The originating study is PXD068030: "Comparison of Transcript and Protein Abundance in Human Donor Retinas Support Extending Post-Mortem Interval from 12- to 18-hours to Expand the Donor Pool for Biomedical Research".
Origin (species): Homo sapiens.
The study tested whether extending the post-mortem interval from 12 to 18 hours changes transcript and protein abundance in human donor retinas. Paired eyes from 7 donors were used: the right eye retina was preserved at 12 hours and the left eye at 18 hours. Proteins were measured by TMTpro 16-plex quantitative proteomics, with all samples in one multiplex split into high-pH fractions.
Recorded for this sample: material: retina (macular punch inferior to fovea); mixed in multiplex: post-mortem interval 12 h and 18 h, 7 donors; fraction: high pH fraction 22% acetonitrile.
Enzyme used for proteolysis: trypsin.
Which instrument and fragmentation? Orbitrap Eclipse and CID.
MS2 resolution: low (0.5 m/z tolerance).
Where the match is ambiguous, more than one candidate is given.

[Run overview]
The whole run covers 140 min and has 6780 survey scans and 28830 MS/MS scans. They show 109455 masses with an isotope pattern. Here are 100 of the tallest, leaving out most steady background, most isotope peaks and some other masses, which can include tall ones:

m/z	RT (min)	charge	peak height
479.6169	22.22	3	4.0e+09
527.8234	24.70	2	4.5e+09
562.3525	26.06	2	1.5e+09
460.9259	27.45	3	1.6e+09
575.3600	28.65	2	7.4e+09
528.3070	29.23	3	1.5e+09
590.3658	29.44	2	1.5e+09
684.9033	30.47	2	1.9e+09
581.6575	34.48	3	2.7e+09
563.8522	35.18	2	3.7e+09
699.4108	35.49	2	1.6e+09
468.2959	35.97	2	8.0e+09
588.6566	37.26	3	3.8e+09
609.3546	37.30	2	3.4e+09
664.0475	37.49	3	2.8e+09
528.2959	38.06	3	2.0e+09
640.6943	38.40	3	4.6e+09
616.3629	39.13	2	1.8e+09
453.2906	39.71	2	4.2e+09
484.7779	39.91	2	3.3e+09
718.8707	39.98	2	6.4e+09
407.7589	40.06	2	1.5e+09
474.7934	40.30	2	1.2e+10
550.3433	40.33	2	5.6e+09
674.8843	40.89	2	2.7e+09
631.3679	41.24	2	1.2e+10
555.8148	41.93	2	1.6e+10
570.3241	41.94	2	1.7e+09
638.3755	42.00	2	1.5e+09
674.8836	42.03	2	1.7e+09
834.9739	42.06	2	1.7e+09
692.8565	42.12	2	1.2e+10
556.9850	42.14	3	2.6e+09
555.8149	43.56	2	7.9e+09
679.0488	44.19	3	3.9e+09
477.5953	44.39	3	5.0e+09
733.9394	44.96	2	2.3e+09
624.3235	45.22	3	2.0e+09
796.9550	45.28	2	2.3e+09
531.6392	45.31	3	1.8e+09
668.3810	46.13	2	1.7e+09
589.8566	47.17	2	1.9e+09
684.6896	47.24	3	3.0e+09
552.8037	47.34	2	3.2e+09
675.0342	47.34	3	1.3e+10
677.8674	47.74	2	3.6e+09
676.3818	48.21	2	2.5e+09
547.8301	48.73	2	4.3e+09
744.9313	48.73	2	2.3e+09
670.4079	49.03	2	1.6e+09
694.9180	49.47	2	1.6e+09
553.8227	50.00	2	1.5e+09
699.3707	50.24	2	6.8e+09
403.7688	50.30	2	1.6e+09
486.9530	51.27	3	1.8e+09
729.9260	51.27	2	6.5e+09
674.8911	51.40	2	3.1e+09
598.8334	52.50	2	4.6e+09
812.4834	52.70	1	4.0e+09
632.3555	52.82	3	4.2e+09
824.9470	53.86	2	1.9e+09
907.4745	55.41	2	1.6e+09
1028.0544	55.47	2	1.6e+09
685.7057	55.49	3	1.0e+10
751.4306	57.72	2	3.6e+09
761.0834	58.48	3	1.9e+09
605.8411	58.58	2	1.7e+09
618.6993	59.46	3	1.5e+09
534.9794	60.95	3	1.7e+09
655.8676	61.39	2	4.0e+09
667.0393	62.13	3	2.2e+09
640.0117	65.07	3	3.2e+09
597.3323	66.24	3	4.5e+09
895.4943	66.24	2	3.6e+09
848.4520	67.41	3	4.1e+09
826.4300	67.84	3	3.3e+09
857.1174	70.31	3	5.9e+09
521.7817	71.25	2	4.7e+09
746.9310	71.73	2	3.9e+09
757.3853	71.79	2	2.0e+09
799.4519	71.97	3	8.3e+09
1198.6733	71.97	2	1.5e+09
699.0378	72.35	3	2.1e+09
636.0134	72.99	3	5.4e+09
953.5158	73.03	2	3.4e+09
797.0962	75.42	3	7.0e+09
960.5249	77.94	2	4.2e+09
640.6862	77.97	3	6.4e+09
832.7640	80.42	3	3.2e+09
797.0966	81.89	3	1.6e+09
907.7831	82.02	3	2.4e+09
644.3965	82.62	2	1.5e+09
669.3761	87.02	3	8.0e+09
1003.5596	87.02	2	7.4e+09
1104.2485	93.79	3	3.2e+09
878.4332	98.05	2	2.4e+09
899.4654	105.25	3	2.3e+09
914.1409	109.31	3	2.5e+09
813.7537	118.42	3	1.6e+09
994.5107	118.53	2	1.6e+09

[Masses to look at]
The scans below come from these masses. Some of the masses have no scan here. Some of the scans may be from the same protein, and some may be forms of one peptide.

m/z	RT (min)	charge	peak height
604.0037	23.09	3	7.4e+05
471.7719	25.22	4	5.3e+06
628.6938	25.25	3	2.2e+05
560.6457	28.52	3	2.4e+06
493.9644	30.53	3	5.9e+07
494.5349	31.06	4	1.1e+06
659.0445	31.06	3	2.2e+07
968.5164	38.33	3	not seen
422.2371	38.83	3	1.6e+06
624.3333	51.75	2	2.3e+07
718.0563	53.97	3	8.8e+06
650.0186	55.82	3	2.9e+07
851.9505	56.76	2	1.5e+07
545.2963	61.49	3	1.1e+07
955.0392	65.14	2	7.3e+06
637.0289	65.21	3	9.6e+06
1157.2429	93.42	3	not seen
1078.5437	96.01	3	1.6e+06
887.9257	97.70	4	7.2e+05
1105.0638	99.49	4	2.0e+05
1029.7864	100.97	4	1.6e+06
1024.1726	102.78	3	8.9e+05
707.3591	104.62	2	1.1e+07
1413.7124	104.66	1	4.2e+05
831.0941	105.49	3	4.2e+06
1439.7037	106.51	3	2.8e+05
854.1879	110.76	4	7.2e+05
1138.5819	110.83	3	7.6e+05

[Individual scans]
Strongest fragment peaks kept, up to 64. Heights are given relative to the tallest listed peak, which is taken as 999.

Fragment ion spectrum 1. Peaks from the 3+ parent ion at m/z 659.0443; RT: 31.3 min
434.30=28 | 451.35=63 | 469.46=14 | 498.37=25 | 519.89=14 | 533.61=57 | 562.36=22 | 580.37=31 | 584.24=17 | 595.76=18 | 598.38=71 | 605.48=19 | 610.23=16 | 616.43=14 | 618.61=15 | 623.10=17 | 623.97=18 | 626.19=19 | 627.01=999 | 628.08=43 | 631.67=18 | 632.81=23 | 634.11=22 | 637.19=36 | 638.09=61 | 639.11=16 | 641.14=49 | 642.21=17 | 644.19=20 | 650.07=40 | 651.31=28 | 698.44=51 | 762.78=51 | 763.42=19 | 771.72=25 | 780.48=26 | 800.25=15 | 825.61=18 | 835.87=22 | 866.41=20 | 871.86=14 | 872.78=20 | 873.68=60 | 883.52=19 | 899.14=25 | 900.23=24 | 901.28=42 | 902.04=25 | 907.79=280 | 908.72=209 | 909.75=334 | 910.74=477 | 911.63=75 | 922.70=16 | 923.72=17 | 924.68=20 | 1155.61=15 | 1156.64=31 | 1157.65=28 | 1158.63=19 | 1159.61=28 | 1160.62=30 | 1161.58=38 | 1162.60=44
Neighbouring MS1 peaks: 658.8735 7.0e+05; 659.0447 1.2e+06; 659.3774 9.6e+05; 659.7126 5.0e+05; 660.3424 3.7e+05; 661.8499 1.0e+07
Ranked matches:
1. (+304.21)-EK(+304.21)EAEEAEK(+304.21) 85%
2. (+304.21)-AK(+304.21)EEEEAEK(+304.21) 5%
Peaks accounted for (top candidate):
m/z 598.38: b5^2
m/z 451.35: y1
m/z 698.44: b7^2
m/z 580.37: y2
m/z 780.48: y4
m/z 498.37: b3^2
m/z 562.36: y2-H2O

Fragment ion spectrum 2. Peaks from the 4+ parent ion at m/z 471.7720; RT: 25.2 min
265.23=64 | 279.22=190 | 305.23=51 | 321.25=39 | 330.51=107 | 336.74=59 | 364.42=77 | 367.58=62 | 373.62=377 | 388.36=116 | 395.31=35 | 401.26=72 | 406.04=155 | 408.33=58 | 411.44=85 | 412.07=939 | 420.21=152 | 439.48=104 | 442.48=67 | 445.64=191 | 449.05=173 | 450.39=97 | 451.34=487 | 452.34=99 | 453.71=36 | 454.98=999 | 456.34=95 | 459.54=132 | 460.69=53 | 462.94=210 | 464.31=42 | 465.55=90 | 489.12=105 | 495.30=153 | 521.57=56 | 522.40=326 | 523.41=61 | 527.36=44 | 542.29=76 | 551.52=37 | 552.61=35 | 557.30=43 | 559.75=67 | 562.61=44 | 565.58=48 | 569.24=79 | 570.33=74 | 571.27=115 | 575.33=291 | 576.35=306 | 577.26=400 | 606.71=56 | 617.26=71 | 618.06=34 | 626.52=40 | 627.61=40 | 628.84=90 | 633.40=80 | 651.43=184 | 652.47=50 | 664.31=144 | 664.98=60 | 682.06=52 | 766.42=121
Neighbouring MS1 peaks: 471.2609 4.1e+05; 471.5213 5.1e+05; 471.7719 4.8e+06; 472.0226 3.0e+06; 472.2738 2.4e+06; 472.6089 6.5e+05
Ranked matches:
1. (+304.21)-N(+0.98)HK(+304.21)EDEAK(+304.21) 98%
Source protein: AP-3 complex subunit delta-1 (AP3D1, O14617)
Peaks accounted for:
m/z 454.98: b6^3
m/z 412.07: b5^3
m/z 451.34: y1
m/z 373.62: b4^3
m/z 522.40: y2
m/z 279.22: b2^2
m/z 651.43: y3
m/z 495.30: b3^2
m/z 420.21: b1
m/z 664.31: y6^2
m/z 766.42: y4
m/z 489.12: y7^3
m/z 452.34: y1 isotope
m/z 633.40: y3-H2O
m/z 523.41: y2 isotope
m/z 652.47: y3 isotope
m/z 557.30: b2

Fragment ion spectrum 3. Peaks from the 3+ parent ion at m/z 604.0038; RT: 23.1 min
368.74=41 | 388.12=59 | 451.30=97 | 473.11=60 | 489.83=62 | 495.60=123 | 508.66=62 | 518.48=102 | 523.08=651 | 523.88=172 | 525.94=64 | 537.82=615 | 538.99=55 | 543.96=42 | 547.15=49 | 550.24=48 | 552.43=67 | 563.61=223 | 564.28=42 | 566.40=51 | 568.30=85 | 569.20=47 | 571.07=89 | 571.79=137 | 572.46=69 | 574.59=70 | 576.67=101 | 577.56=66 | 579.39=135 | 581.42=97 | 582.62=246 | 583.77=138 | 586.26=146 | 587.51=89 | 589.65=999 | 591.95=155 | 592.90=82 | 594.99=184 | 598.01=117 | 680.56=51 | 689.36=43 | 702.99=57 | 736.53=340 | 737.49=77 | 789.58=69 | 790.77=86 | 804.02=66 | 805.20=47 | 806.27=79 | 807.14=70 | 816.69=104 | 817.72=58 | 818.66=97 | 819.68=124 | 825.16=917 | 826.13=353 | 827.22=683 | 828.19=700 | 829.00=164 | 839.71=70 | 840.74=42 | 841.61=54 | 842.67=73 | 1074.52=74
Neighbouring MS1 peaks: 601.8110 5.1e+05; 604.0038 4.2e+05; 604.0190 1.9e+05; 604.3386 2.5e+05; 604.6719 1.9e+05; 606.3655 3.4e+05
Ranked matches:
1. (+304.21)-RPSEGNEPSTK(+304.21) 99%
Source protein: Transmembrane protein 237 (TMEM237, Q96Q45)
Peaks accounted for:
m/z 537.82: b7^2
m/z 736.53: y4
m/z 586.26: b8^2
m/z 598.01: precursor-H2O^3
m/z 451.30: y1
m/z 737.49: y4 isotope
m/z 1074.52: b7
m/z 552.43: y2
m/z 680.56: b10^2

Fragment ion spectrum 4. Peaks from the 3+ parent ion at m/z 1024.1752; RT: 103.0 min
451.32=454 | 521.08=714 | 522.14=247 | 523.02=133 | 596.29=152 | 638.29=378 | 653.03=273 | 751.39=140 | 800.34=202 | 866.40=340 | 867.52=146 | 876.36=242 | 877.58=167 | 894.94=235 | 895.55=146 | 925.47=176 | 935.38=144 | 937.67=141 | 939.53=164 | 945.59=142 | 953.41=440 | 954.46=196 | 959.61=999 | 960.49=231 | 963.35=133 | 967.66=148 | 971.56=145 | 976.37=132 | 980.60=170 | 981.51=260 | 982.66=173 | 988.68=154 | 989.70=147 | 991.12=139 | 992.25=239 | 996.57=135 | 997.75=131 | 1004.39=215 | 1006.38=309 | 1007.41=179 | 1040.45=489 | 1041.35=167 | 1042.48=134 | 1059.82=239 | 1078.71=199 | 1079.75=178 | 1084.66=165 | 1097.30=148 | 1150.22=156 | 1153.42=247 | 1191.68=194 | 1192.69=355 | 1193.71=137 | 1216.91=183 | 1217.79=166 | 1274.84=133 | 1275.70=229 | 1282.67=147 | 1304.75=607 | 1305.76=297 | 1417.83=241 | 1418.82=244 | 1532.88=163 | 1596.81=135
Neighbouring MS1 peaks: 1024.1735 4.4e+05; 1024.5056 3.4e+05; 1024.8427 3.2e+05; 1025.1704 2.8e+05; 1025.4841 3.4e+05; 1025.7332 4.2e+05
Ranked matches:
1. (+304.21)-SIEEISDLILDQQELSSDLNDSM(+15.99)R 99%
Source protein: Electroneutral sodium bicarbonate exchanger 1 (SLC4A8, Q2Y0W8)
Peaks accounted for:
m/z 959.61: b14^2
m/z 521.08: y9^2
m/z 1304.75: b9
m/z 1040.45: y9
m/z 953.41: y8
m/z 638.29: y5
m/z 866.40: y7
m/z 1305.76: b9 isotope
m/z 1153.42: y10
m/z 1418.82: b10 isotope
m/z 1417.83: b10
m/z 1059.82: b16^2
m/z 894.94: b13^2
m/z 1078.71: b7
m/z 954.46: y8 isotope
m/z 1191.68: b8
m/z 1041.35: y9 isotope
m/z 1532.88: b11
m/z 1282.67: y11
m/z 867.52: y7 isotope
m/z 935.38: y8-H2O
m/z 945.59: b6-H2O
m/z 751.39: y6

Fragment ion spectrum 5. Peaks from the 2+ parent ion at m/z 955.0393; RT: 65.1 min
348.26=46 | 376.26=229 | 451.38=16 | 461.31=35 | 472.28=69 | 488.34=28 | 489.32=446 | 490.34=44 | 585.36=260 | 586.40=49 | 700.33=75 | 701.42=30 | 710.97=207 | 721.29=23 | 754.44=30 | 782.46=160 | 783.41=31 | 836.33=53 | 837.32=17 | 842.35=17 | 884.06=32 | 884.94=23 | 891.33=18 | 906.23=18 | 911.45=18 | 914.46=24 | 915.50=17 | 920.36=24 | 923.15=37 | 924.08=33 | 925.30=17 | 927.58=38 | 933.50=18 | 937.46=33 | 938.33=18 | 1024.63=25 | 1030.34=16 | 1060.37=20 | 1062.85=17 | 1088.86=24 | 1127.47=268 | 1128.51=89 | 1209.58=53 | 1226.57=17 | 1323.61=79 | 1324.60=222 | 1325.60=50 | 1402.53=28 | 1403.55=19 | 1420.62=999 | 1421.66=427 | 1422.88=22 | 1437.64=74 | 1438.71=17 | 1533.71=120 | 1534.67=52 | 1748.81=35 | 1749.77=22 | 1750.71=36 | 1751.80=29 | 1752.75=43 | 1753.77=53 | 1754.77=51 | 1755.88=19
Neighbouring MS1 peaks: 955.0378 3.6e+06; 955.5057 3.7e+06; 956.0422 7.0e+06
Ranked matches:
1. (+304.21)-ALPPVPSQDDIPLSR 99%
Source protein: Transmembrane protein 237 (TMEM237, Q96Q45)
Peaks accounted for:
m/z 1420.62: y13
m/z 489.32: b2
m/z 1421.66: y13 isotope
m/z 1127.47: y10
m/z 585.36: y5
m/z 376.26: b1
m/z 1324.60: b10
m/z 710.97: y13^2
m/z 782.46: b5
m/z 1533.71: y14
m/z 1128.51: y10 isotope
m/z 1323.61: y12
m/z 700.33: y6
m/z 1437.64: b11
m/z 1209.58: b9
m/z 1325.60: b10 isotope
m/z 348.26: a1
m/z 490.34: b2 isotope
m/z 461.31: a2
m/z 783.41: b5 isotope
m/z 701.42: y6 isotope
m/z 754.44: a5
m/z 1438.71: b11 isotope

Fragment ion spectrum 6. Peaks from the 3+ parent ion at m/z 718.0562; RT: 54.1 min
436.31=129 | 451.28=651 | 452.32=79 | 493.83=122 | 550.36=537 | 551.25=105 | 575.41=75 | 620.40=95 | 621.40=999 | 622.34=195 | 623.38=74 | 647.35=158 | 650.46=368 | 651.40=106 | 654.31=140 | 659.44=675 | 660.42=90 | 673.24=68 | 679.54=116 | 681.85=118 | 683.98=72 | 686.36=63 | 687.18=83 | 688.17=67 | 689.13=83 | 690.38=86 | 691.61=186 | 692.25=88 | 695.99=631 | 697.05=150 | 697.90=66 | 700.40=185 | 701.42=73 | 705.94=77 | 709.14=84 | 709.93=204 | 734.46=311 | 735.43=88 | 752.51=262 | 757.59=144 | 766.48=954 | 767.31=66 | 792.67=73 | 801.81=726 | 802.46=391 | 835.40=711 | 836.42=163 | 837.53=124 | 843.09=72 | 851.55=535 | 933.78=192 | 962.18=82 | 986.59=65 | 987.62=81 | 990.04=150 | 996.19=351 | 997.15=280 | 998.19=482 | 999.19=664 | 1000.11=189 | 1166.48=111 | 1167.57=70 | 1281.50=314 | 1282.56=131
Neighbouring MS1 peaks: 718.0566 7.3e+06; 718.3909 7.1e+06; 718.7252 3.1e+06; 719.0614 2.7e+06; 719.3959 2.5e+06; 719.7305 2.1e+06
Ranked matches: no confident match

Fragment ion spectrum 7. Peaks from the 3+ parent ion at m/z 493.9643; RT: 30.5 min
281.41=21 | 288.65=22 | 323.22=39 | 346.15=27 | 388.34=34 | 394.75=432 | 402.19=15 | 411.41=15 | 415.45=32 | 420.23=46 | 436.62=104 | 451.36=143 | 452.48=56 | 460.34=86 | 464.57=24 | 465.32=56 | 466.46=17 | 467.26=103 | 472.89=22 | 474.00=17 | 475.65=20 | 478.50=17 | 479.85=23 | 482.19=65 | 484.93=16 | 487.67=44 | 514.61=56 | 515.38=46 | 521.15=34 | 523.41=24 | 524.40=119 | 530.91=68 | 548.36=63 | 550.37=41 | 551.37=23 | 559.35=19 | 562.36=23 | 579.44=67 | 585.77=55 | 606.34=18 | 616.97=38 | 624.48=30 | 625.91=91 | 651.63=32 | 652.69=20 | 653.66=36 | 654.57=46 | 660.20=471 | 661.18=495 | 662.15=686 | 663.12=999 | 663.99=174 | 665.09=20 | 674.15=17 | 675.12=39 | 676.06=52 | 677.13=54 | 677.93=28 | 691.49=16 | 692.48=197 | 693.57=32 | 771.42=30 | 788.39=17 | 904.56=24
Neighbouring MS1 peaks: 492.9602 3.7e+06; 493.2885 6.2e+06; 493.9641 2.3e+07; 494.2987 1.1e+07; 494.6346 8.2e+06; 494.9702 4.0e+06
Ranked matches:
1. (+304.21)-DRPDIQK(+304.21) 95%
Source protein: Enoyl-[acyl-carrier-protein] reductase, mitochondrial (MECR, Q9BV79)
Peaks accounted for:
m/z 394.75: b4^2
m/z 692.48: y3
m/z 451.36: y1
m/z 530.91: y6^2
m/z 579.44: y2
m/z 548.36: a2
m/z 452.48: y1 isotope
m/z 420.23: b1
m/z 693.57: y3 isotope
m/z 904.56: y5

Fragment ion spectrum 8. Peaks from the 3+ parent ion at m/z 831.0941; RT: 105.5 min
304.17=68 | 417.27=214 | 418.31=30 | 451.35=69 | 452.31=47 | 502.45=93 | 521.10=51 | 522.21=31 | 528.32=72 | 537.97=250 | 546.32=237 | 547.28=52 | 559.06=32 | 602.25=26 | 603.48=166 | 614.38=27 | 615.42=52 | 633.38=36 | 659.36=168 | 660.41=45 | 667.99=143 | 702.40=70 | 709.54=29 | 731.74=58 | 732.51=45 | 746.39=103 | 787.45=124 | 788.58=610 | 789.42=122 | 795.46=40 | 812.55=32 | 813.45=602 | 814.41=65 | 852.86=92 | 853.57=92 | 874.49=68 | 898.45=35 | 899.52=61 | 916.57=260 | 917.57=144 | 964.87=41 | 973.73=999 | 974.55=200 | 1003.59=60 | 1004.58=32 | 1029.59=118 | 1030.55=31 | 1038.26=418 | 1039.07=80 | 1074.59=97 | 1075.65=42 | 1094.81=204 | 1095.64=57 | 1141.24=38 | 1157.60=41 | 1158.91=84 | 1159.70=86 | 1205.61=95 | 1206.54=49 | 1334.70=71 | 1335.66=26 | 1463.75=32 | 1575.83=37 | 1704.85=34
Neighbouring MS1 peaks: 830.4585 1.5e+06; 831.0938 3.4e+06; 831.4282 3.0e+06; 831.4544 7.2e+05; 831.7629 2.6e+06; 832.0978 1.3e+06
Ranked matches:
1. (+304.21)-EQALQEAMEQLEQLELER 99%
Source protein: Switch-associated protein 70 (SWAP70, Q9UH65)
Peaks accounted for:
m/z 973.73: b14^2
m/z 788.58: b11^2
m/z 1038.26: b15^2
m/z 916.57: y7
m/z 537.97: b7^2
m/z 546.32: y4
m/z 417.27: y3
m/z 1094.81: b16^2
m/z 659.36: y5
m/z 603.48: b8^2
m/z 917.57: y7 isotope
m/z 667.99: b9^2
m/z 787.45: y6
m/z 1029.59: y8
m/z 746.39: b4
m/z 1074.59: b7
m/z 1205.61: b8
m/z 502.45: b6^2
m/z 852.86: b12^2
m/z 1158.91: b17^2
m/z 528.32: y4-H2O
m/z 1334.70: b9
m/z 304.17: y2
m/z 874.49: b5
m/z 899.52: y7-NH3
m/z 1003.59: b6
m/z 615.42: b3-H2O
m/z 547.28: y4 isotope
m/z 1206.54: b8 isotope
m/z 660.41: y5 isotope
m/z 1075.65: b7 isotope
m/z 1157.60: y9
m/z 1575.83: b11
m/z 633.38: b3
m/z 898.45: y7-H2O
m/z 1704.85: b12
m/z 1004.58: b6 isotope
m/z 1030.55: y8 isotope
m/z 418.31: y3 isotope
m/z 709.54: y11^2
m/z 1335.66: b9 isotope

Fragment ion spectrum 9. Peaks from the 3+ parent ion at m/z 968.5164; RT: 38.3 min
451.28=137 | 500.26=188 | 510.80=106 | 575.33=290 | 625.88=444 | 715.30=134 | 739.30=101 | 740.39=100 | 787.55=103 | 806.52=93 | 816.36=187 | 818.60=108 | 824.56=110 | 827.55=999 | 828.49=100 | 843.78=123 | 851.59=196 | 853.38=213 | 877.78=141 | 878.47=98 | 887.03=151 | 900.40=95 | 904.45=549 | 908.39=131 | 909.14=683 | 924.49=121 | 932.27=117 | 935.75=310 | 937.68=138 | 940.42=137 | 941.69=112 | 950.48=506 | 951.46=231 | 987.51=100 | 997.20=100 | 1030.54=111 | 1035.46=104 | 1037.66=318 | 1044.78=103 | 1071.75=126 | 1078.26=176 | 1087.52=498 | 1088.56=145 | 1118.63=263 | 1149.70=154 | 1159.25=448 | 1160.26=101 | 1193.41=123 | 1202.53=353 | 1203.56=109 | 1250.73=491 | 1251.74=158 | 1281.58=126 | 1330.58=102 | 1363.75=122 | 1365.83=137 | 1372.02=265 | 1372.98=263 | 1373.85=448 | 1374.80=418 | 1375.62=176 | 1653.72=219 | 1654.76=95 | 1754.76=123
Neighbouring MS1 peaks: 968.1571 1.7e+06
Ranked matches:
1. (+304.21)-SK(+304.21)PVETPPEQN(+0.98)GTLTSQPNNR 98%
Source protein: Synaptosomal-associated protein 29 (SNAP29, O95721)
Peaks accounted for:
m/z 827.55: y15^2
m/z 909.14: b11^2
m/z 904.45: b3-NH3
m/z 1087.52: y10
m/z 1250.73: b6
m/z 625.88: b6^2
m/z 1202.53: y11
m/z 575.33: b5^2
m/z 1653.72: y15
m/z 851.59: b10^2
m/z 500.26: y4
m/z 816.36: y7
m/z 1251.74: b6 isotope
m/z 1149.70: b5
m/z 1088.56: y10 isotope
m/z 877.78: y16^2
m/z 937.68: b12^2
m/z 715.30: y6
m/z 1754.76: y16
m/z 1030.54: y9
m/z 824.56: b2
m/z 1203.56: y11 isotope
m/z 510.80: b4^2
m/z 787.55: b9^2
m/z 1044.78: b14^2
m/z 1330.58: y12
m/z 1654.76: y15 isotope
m/z 806.52: b2-H2O

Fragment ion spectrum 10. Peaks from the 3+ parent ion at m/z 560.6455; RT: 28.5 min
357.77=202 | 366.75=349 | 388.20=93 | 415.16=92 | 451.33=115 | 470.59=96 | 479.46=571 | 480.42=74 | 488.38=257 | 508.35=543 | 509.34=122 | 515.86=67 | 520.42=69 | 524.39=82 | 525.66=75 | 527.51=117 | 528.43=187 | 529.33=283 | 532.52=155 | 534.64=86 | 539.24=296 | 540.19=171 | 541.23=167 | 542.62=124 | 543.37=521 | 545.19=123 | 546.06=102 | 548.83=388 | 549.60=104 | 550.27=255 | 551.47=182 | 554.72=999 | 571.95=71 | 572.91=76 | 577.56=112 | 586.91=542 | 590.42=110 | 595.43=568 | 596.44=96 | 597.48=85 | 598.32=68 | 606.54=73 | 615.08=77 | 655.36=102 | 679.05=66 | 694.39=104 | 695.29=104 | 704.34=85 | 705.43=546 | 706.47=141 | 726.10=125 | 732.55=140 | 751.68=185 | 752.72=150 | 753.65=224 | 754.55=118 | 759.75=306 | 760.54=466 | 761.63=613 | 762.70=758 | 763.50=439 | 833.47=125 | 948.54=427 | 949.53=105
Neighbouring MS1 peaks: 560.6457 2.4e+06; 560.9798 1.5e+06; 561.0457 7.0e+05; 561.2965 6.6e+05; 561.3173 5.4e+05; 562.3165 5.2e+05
Ranked matches:
1. (+304.21)-TALDQDHSGK(+304.21) 99%
Source protein: Switch-associated protein 70 (SWAP70, Q9UH65)
Peaks accounted for:
m/z 554.72: precursor-H2O^3
m/z 595.43: y3
m/z 705.43: b4
m/z 508.35: y2
m/z 586.91: b8^2
m/z 543.37: b7^2
m/z 948.54: b6
m/z 366.75: y4^2
m/z 488.38: y6^2
m/z 706.47: b4 isotope
m/z 732.55: y4
m/z 833.47: b5
m/z 509.34: y2 isotope
m/z 451.33: y1
m/z 590.42: b3
m/z 949.53: b6 isotope
m/z 596.44: y3 isotope
m/z 606.54: b9-H2O^2

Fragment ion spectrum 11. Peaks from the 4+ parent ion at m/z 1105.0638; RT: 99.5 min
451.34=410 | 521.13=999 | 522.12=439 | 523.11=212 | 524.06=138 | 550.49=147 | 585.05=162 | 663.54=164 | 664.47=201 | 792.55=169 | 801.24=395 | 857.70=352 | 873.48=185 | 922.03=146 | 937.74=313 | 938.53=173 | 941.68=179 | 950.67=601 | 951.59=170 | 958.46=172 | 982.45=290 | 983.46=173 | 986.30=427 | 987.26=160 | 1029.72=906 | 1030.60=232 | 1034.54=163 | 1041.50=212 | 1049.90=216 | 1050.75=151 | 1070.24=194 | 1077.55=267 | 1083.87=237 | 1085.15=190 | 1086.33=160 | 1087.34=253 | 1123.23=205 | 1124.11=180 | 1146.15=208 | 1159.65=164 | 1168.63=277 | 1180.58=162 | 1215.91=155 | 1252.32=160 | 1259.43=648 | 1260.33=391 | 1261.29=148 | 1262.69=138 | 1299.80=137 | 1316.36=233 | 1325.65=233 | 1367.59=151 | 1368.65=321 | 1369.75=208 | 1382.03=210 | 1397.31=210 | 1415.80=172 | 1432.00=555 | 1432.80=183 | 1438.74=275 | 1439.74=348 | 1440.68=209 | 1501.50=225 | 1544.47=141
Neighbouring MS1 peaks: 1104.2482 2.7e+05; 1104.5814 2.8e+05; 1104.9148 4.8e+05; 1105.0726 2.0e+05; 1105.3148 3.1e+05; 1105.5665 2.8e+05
Ranked matches:
1. (+304.21)-DPDAGIDEAQVEQDAQALFQAGELK(+304.21)WGTDEEK(+304.21) picked at isotope +1 95%
Source protein: Annexin A5 (ANXA5, P08758)
Peaks accounted for:
m/z 1029.72: b17^2
m/z 1259.43: b21^2
m/z 950.67: y11^2
m/z 986.30: y12^2
m/z 451.34: y1
m/z 801.24: y8^2
m/z 857.70: y9^2
m/z 982.45: y6
m/z 1168.63: y7
m/z 1501.50: y21^2
m/z 873.48: b6
m/z 983.46: y6 isotope
m/z 1415.80: b11
m/z 958.46: y20^3
m/z 1159.65: b19^2
m/z 1034.54: y22^3
m/z 585.05: y7^2
m/z 1215.91: y16^2
m/z 922.03: y10^2

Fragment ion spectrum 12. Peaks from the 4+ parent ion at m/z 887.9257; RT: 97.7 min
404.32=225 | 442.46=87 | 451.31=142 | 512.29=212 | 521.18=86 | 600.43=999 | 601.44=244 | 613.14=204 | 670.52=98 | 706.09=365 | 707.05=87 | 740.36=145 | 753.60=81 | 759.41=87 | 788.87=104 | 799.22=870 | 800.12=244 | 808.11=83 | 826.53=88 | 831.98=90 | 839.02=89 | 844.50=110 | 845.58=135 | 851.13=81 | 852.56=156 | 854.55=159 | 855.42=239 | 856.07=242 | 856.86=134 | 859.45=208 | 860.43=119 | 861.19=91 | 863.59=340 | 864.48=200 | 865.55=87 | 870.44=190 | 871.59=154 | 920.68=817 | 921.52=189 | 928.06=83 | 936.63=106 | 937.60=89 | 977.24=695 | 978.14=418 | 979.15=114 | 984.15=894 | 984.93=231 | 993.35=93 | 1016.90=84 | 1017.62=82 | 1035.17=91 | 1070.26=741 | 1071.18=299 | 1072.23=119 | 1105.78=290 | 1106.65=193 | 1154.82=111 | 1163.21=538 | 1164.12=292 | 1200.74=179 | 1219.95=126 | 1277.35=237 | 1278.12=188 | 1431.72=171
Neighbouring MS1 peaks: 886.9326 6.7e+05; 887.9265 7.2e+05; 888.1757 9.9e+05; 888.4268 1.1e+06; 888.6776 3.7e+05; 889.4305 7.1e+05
Ranked matches:
1. (+304.21)-VPVPEGLDLDAWINEPLSDS(+79.97)ESEDERPR 40%
2. (+304.21)-VPVPEGLDLDAWINEPLSDSES(+79.97)EDERPR 30%
3. (+304.21)-VPVPEGLDLDAWINEPLS(+79.97)DSESEDERPR 20%
Source protein: AP-3 complex subunit delta-1 (AP3D1, O14617)
Peaks accounted for (top candidate):
m/z 600.43: b3
m/z 984.15: y25^3
m/z 799.22: y13^2 or b12^2
m/z 920.68: y15^2
m/z 1070.26: y17^2
m/z 977.24: b15^2 or y16^2
m/z 1163.21: y19^2
m/z 706.09: b11^2
m/z 1105.78: y18^2
m/z 601.44: b3 isotope
m/z 1277.35: y21^2
m/z 404.32: b1
m/z 870.44: y7-H2O
m/z 1219.95: y20^2
m/z 826.53: b5
m/z 928.06: y16-H3PO4^2
m/z 1017.62: y8

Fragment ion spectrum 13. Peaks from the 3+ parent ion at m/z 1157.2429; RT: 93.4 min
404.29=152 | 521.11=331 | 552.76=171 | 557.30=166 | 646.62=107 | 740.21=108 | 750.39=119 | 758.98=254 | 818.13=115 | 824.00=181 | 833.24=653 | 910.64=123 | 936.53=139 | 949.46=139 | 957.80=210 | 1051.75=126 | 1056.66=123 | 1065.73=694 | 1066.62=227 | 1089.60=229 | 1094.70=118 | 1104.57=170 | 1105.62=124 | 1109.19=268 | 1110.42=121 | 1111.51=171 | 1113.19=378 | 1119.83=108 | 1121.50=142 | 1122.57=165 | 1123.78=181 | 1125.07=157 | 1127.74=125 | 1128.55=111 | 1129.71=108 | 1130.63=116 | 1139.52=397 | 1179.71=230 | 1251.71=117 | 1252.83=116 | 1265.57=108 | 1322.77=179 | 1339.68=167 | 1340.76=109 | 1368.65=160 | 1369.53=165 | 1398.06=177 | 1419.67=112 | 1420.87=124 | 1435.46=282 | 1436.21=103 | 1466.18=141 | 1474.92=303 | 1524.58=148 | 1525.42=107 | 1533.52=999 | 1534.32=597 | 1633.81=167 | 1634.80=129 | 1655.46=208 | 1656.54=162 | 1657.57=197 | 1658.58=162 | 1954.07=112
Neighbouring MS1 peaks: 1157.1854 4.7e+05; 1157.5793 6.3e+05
Ranked matches:
1. (+304.21)-VPVPEGLDLDAWINEPLSDSESEDERPR picked at isotope +1 85%
Source protein: AP-3 complex subunit delta-1 (AP3D1, O14617)
Peaks accounted for:
m/z 1533.52: y27^2
m/z 1065.73: y18^2
m/z 1435.46: y25^2
m/z 758.98: y13^2
m/z 1179.71: y20^2
m/z 552.76: y9^2
m/z 1111.51: b8
m/z 1104.57: y9
m/z 1339.68: b10
m/z 557.30: y4
m/z 404.29: b1
m/z 1420.87: y12 isotope
m/z 1105.62: y9 isotope
m/z 1056.66: y18-H2O^2
m/z 1419.67: y12
m/z 1340.76: b10 isotope

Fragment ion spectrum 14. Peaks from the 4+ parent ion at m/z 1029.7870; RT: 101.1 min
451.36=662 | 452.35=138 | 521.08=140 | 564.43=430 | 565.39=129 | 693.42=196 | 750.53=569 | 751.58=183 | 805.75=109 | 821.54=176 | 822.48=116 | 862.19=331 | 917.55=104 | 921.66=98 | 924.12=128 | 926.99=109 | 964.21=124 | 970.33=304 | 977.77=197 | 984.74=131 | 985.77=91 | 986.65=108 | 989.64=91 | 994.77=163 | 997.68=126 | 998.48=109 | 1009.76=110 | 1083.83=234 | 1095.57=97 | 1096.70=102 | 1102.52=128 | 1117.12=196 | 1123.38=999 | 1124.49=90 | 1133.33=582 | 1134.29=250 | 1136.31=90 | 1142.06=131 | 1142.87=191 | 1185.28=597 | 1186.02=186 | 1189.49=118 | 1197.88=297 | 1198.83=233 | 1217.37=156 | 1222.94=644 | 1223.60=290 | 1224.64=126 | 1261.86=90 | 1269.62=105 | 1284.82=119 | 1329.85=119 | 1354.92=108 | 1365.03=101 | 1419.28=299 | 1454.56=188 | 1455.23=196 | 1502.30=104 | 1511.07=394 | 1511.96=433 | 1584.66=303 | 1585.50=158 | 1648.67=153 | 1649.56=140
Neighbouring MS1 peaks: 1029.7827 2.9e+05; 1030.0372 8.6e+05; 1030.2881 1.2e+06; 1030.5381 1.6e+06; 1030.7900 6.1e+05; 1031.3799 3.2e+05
Ranked matches:
1. M(+15.99)LVVLLQANRDPDAGIDEAQVEQDAQALFQAGELK(+304.21) 95%
Source protein: Annexin A5 (ANXA5, P08758)
Peaks accounted for:
m/z 451.36: y1
m/z 1133.33: b21^2
m/z 750.53: y4
m/z 564.43: y2
m/z 1511.07: b28^2
m/z 862.19: b16^2 or y13^2
m/z 1584.66: b29^2
m/z 1197.88: y19^2 or b22^2
m/z 1083.83: b20^2
m/z 693.42: y3
m/z 1454.56: b27^2
m/z 751.58: y4 isotope
m/z 821.54: y5
m/z 1648.67: b30^2
m/z 452.35: y1 isotope
m/z 565.39: y2 isotope
m/z 822.48: y5 isotope
m/z 805.75: b15^2
m/z 1354.92: b25^2
m/z 1269.62: b11
m/z 1096.70: y7
m/z 1261.86: b23^2

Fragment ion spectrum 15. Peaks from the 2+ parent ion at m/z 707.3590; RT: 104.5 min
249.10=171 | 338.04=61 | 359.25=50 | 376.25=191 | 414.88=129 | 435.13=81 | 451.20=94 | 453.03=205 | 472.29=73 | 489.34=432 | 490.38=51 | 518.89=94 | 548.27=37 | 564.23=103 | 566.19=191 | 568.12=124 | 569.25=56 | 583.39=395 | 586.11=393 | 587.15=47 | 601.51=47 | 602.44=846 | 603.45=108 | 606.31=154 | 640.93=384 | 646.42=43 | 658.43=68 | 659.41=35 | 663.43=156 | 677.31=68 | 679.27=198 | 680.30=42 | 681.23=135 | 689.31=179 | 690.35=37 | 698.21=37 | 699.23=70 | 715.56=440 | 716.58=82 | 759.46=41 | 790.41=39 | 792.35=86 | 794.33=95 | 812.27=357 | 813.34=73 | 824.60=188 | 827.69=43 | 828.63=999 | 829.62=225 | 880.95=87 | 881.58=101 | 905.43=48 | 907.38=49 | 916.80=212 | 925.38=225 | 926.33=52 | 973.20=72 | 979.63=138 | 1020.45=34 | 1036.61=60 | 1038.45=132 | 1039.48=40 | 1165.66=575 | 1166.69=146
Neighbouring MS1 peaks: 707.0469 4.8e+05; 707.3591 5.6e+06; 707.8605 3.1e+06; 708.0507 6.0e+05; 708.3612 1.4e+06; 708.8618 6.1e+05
Ranked matches:
1. (+304.21)-ALLLLC(+47.98)GEDD 90%
Source protein: Annexin A5 (ANXA5, P08758)
Peaks accounted for:
m/z 828.63: b5
m/z 602.44: b3
m/z 1165.66: b8
m/z 715.56: b4
m/z 489.34: b2
m/z 586.11: y5
m/z 812.27: y7
m/z 829.62: b5 isotope
m/z 925.38: y8
m/z 376.25: b1
m/z 249.10: y2
m/z 1166.69: b8 isotope
m/z 979.63: b6
m/z 681.23: y6-H2O
m/z 1038.45: y9
m/z 568.12: y5-H2O
m/z 603.45: b3 isotope
m/z 794.33: y7-H2O
m/z 716.58: b4 isotope
m/z 435.13: y4
m/z 813.34: y7 isotope
m/z 472.29: b2-NH3
m/z 699.23: y6
m/z 1036.61: b7
m/z 569.25: y5-H2O isotope
m/z 926.33: y8 isotope
m/z 490.38: b2 isotope
m/z 907.38: y8-H2O
m/z 587.15: y5 isotope
m/z 1039.48: y9 isotope
m/z 1020.45: y9-H2O

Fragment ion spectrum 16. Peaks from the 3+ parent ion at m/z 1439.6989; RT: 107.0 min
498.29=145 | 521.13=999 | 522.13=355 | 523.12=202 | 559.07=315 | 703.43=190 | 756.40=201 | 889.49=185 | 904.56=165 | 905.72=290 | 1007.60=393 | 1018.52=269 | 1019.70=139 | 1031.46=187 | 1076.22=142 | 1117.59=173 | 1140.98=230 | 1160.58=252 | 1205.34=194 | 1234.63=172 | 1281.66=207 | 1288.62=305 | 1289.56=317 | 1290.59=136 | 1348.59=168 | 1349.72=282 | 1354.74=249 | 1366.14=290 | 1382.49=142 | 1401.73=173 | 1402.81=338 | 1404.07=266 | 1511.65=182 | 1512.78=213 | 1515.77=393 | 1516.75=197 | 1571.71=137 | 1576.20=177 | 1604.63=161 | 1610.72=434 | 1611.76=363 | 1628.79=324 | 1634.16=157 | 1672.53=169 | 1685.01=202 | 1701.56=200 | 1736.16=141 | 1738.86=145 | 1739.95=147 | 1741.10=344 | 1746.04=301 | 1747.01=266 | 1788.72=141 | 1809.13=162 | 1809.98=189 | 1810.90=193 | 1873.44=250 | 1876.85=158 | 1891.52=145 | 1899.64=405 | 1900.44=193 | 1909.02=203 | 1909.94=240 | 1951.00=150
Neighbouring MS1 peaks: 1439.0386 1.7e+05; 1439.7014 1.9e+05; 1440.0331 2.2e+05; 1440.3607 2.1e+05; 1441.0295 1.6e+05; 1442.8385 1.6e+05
Ranked matches:
1. (+304.21)-LGEVSVESENYVQAVEEFQSC(+57.02)LNLQEQYLEAHDR 90%
Source protein: Nuclear autoantigenic sperm protein (NASP, P49321)
Peaks accounted for:
m/z 1610.72: b12
m/z 1515.77: y12
m/z 1611.76: b12 isotope
m/z 1628.79: y13
m/z 1288.62: y10
m/z 1018.52: b7
m/z 1404.07: y23^2
m/z 1160.58: y9
m/z 1909.94: b15 isotope
m/z 1140.98: y18^2
m/z 1512.78: b11 isotope
m/z 1909.02: b15
m/z 756.40: b11^2
m/z 1516.75: y12 isotope
m/z 1205.34: y19^2
m/z 703.43: b4
m/z 1031.46: y8
m/z 889.49: b6
m/z 1511.65: b11
m/z 1401.73: y11
m/z 1234.63: b9
m/z 1348.59: b10
m/z 1739.95: b13 isotope
m/z 498.29: y4
m/z 1738.86: b13
m/z 1076.22: y17^2
m/z 1788.72: y14
m/z 1019.70: b7 isotope

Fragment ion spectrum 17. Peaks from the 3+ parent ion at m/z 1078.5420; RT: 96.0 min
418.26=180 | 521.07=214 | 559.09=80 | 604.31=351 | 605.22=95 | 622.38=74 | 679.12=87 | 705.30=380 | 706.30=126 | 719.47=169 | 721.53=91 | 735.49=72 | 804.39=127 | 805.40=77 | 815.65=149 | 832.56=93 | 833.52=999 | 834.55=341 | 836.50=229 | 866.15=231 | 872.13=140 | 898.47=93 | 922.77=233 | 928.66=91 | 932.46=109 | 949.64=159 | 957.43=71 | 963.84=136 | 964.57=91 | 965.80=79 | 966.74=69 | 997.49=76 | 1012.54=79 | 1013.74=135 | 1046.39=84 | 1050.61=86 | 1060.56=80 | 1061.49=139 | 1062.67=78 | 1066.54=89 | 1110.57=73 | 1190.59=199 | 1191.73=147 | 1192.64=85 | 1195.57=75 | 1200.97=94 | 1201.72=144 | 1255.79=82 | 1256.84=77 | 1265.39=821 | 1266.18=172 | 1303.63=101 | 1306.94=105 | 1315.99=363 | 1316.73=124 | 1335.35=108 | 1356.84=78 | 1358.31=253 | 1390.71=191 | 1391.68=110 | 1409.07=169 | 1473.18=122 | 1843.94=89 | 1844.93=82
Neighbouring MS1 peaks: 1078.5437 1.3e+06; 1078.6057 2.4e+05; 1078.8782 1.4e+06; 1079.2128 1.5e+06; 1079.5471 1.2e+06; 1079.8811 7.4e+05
Ranked matches:
1. (+304.21)-SLTLNPPLDTMADGLSLEEQVTGEGADR 90%
Source protein: Syntabulin (SYBU, Q9NX95)
Peaks accounted for:
m/z 833.52: b5
m/z 1265.39: b21^2
m/z 705.30: y7
m/z 1315.99: b22^2
m/z 604.31: y6
m/z 834.55: b5 isotope
m/z 922.77: b15^2
m/z 866.15: b14^2
m/z 1190.59: y11
m/z 1390.71: y13
m/z 418.26: y4
m/z 1409.07: b24^2
m/z 719.47: b4
m/z 1191.73: y11 isotope
m/z 1061.49: y10
m/z 1013.74: b17-H2O^2
m/z 804.39: y8
m/z 706.30: y7 isotope
m/z 1473.18: b26^2
m/z 1391.68: y13 isotope
m/z 932.46: y9
m/z 1335.35: b23-H2O^2
m/z 1306.94: b22-H2O^2
m/z 1303.63: y12
m/z 605.22: y6 isotope
m/z 1200.97: y23^2
m/z 1843.94: b15
m/z 679.12: b10^2
m/z 1844.93: b15 isotope
m/z 1255.79: b9
m/z 1356.84: b10
m/z 1062.67: y10 isotope
m/z 805.40: y8 isotope
m/z 1256.84: b9 isotope

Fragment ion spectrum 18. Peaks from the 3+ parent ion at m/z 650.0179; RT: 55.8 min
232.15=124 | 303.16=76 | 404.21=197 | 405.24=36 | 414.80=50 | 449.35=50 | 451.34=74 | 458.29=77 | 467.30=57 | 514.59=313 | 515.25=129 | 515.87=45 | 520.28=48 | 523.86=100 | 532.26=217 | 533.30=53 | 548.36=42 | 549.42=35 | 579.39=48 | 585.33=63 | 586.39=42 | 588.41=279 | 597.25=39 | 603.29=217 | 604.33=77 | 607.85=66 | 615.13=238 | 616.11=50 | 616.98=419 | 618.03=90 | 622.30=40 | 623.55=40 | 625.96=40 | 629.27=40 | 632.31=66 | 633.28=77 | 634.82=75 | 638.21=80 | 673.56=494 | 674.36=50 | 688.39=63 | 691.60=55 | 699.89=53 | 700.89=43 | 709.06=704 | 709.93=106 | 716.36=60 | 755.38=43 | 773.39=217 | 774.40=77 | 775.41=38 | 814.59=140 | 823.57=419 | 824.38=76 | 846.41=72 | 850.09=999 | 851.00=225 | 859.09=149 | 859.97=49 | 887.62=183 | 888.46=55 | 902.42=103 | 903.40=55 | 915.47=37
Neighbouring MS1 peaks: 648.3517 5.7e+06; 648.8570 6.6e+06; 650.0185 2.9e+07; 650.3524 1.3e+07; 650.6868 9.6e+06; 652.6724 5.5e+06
Ranked matches:
1. (+304.21)-NTPASASLEGLAQTAGR 99%
Source protein: Transmembrane protein 237 (TMEM237, Q96Q45)
Peaks accounted for:
m/z 850.09: b15-H2O^2
m/z 709.06: b12^2
m/z 673.56: b11^2
m/z 616.98: b10^2
m/z 823.57: b14^2
m/z 588.41: b9^2
m/z 603.29: y6
m/z 532.26: y5
m/z 773.39: y8
m/z 404.21: y4
m/z 887.62: b16^2
m/z 859.09: b15^2
m/z 814.59: b14-H2O^2
m/z 232.15: y2
m/z 902.42: y9
m/z 523.86: b8^2
m/z 774.40: y8 isotope
m/z 604.33: y6 isotope
m/z 303.16: y3
m/z 846.41: b6
m/z 688.39: b4
m/z 716.36: y7
m/z 903.40: y9 isotope
m/z 533.30: y5 isotope
m/z 520.28: b2
m/z 915.47: b7-H2O
m/z 405.24: y4 isotope

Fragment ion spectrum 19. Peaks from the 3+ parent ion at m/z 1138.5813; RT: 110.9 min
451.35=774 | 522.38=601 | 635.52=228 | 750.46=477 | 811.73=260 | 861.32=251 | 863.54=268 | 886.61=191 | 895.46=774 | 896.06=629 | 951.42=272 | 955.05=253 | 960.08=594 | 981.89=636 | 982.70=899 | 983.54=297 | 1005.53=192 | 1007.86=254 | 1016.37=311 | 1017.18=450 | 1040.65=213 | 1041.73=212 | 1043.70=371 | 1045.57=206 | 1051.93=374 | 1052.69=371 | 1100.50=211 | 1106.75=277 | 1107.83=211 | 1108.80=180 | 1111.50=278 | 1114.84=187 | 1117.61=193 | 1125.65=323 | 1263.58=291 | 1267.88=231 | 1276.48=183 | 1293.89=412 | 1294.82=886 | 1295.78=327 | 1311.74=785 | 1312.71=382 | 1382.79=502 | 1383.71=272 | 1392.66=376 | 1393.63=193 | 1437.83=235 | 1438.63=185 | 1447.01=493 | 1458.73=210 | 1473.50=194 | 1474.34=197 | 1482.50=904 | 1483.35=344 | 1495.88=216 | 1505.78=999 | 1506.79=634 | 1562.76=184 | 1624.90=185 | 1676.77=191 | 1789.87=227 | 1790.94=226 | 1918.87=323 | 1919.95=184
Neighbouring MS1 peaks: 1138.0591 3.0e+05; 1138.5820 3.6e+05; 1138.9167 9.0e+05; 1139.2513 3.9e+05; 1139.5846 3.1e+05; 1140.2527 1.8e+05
Ranked matches:
1. (+304.21)-SLQENEEEEIGNLELAWDM(+15.99)LDLAK(+304.21) 99%
Source protein: Nuclear autoantigenic sperm protein (NASP, P49321)
Peaks accounted for:
m/z 1505.78: b10
m/z 1482.50: b23^2
m/z 1311.74: y8
m/z 451.35: y1
m/z 895.46: b13^2
m/z 1506.79: b10 isotope
m/z 522.38: y2
m/z 960.08: b14^2
m/z 1382.79: y9
m/z 1447.01: b22^2
m/z 750.46: y4
m/z 1312.71: y8 isotope
m/z 1392.66: b9
m/z 1051.93: b16^2
m/z 1125.65: y7
m/z 1918.87: b14
m/z 1016.37: b15^2
m/z 1263.58: b8
m/z 1383.71: y9 isotope
m/z 863.54: y5
m/z 955.05: y14^2
m/z 1437.83: b22-H2O^2
m/z 635.52: y3
m/z 1789.87: b13
m/z 1790.94: b13 isotope
m/z 1495.88: y10
m/z 1473.50: b23-H2O^2
m/z 1117.61: b7-NH3
m/z 1393.63: b9 isotope
m/z 1005.53: b6
m/z 886.61: b13-H2O^2
m/z 1676.77: b12
m/z 1624.90: y11
m/z 1919.95: b14 isotope
m/z 1562.76: b11
m/z 1276.48: b19^2

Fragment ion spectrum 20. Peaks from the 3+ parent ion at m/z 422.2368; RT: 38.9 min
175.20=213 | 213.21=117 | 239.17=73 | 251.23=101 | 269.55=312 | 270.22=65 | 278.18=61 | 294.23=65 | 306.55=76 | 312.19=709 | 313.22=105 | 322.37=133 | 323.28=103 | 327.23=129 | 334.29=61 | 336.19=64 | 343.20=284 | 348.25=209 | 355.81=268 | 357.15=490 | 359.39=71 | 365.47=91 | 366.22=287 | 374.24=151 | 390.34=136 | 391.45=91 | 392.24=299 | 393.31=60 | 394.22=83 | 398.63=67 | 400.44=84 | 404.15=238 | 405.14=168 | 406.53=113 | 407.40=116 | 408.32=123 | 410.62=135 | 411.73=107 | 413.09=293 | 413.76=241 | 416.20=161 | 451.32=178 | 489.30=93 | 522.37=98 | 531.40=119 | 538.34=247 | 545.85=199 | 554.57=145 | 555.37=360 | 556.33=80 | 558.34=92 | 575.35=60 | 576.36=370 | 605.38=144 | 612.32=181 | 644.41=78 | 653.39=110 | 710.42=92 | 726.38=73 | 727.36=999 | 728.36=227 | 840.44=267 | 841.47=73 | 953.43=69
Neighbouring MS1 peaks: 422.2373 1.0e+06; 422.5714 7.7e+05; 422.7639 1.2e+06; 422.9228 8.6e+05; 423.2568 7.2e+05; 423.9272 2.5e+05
Ranked matches:
1. (+304.21)-SYGDILHR 99%
Source protein: Integrator complex subunit 10 (INTS10, Q9NVR2)
Peaks accounted for:
m/z 727.36: b4
m/z 312.19: y2
m/z 555.37: b2
m/z 269.55: y4^2
m/z 392.24: b1
m/z 355.81: y6^2
m/z 840.44: b5
m/z 538.34: y4
m/z 728.36: b4 isotope
m/z 175.20: y1
m/z 545.85: b7^2
m/z 612.32: b3
m/z 416.20: precursor-H2O^3
m/z 327.23: y5^2
m/z 653.39: y5
m/z 710.42: y6
m/z 556.33: b2 isotope
m/z 841.47: b5 isotope
m/z 953.43: b6
m/z 294.23: y2-H2O
m/z 278.18: b2^2
m/z 393.31: b1 isotope

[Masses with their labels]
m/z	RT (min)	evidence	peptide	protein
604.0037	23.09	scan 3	(+304.21)-RPSEGNEPSTK(+304.21)	TMEM237
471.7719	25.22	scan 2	(+304.21)-N(+0.98)HK(+304.21)EDEAK(+304.21)	AP3D1
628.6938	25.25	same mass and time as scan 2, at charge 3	(+304.21)-N(+0.98)HK(+304.21)EDEAK(+304.21)	AP3D1
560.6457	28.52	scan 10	(+304.21)-TALDQDHSGK(+304.21)	SWAP70
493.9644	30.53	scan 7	(+304.21)-DRPDIQK(+304.21)	MECR
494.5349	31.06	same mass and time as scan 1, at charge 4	(+304.21)-EK(+304.21)EAEEAEK(+304.21)	-
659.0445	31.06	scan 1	(+304.21)-EK(+304.21)EAEEAEK(+304.21)	-
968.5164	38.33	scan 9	(+304.21)-SK(+304.21)PVETPPEQN(+0.98)GTLTSQPNNR	SNAP29
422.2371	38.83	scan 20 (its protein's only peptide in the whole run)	(+304.21)-SYGDILHR	INTS10 (rests on one peptide)
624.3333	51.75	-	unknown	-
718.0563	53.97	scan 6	unknown	-
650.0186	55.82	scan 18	(+304.21)-NTPASASLEGLAQTAGR	TMEM237
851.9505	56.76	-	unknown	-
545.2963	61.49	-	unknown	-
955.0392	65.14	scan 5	(+304.21)-ALPPVPSQDDIPLSR	TMEM237
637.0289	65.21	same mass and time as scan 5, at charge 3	(+304.21)-ALPPVPSQDDIPLSR	TMEM237
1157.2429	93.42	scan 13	(+304.21)-VPVPEGLDLDAWINEPLSDSESEDERPR picked at isotope +1	AP3D1
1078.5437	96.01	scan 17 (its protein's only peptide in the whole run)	(+304.21)-SLTLNPPLDTMADGLSLEEQVTGEGADR	SYBU (rests on one peptide)
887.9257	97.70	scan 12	(+304.21)-VPVPEGLDLDAWINEPLSDS(+79.97)ESEDERPR (site uncertain)	AP3D1
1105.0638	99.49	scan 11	(+304.21)-DPDAGIDEAQVEQDAQALFQAGELK(+304.21)WGTDEEK(+304.21) picked at isotope +1	ANXA5
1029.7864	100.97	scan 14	M(+15.99)LVVLLQANRDPDAGIDEAQVEQDAQALFQAGELK(+304.21)	ANXA5
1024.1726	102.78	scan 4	(+304.21)-SIEEISDLILDQQELSSDLNDSM(+15.99)R	SLC4A8
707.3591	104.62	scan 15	(+304.21)-ALLLLC(+47.98)GEDD	ANXA5
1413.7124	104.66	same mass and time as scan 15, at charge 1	(+304.21)-ALLLLC(+47.98)GEDD	ANXA5
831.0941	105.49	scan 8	(+304.21)-EQALQEAMEQLEQLELER	SWAP70
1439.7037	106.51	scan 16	(+304.21)-LGEVSVESENYVQAVEEFQSC(+57.02)LNLQEQYLEAHDR	NASP
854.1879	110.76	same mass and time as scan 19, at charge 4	(+304.21)-SLQENEEEEIGNLELAWDM(+15.99)LDLAK(+304.21)	NASP
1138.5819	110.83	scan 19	(+304.21)-SLQENEEEEIGNLELAWDM(+15.99)LDLAK(+304.21)	NASP

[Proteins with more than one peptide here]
- Scans 2, 12 and 13: 2 peptides of AP-3 complex subunit delta-1 (AP3D1, O14617). These scans cover residues 27-34 and 615-642 of its 1153 residues.
- Scans 3, 5 and 18: 3 peptides of Transmembrane protein 237 (TMEM237, Q96Q45). These scans cover residues 19-33 and 43-70 of its 408 residues.
- Scans 8 and 10: 2 peptides of Switch-associated protein 70 (SWAP70, Q9UH65). These scans cover residues 17-26 and 493-510 of its 585 residues.
- Scans 11, 14 and 15: 3 peptides of Annexin A5 (ANXA5, P08758). These scans cover residues 152-193 and 311-320 of its 320 residues.
- Scans 16 and 19: 2 peptides of Nuclear autoantigenic sperm protein (NASP, P49321). These scans cover residues 503-526 and 548-581 of its 788 residues.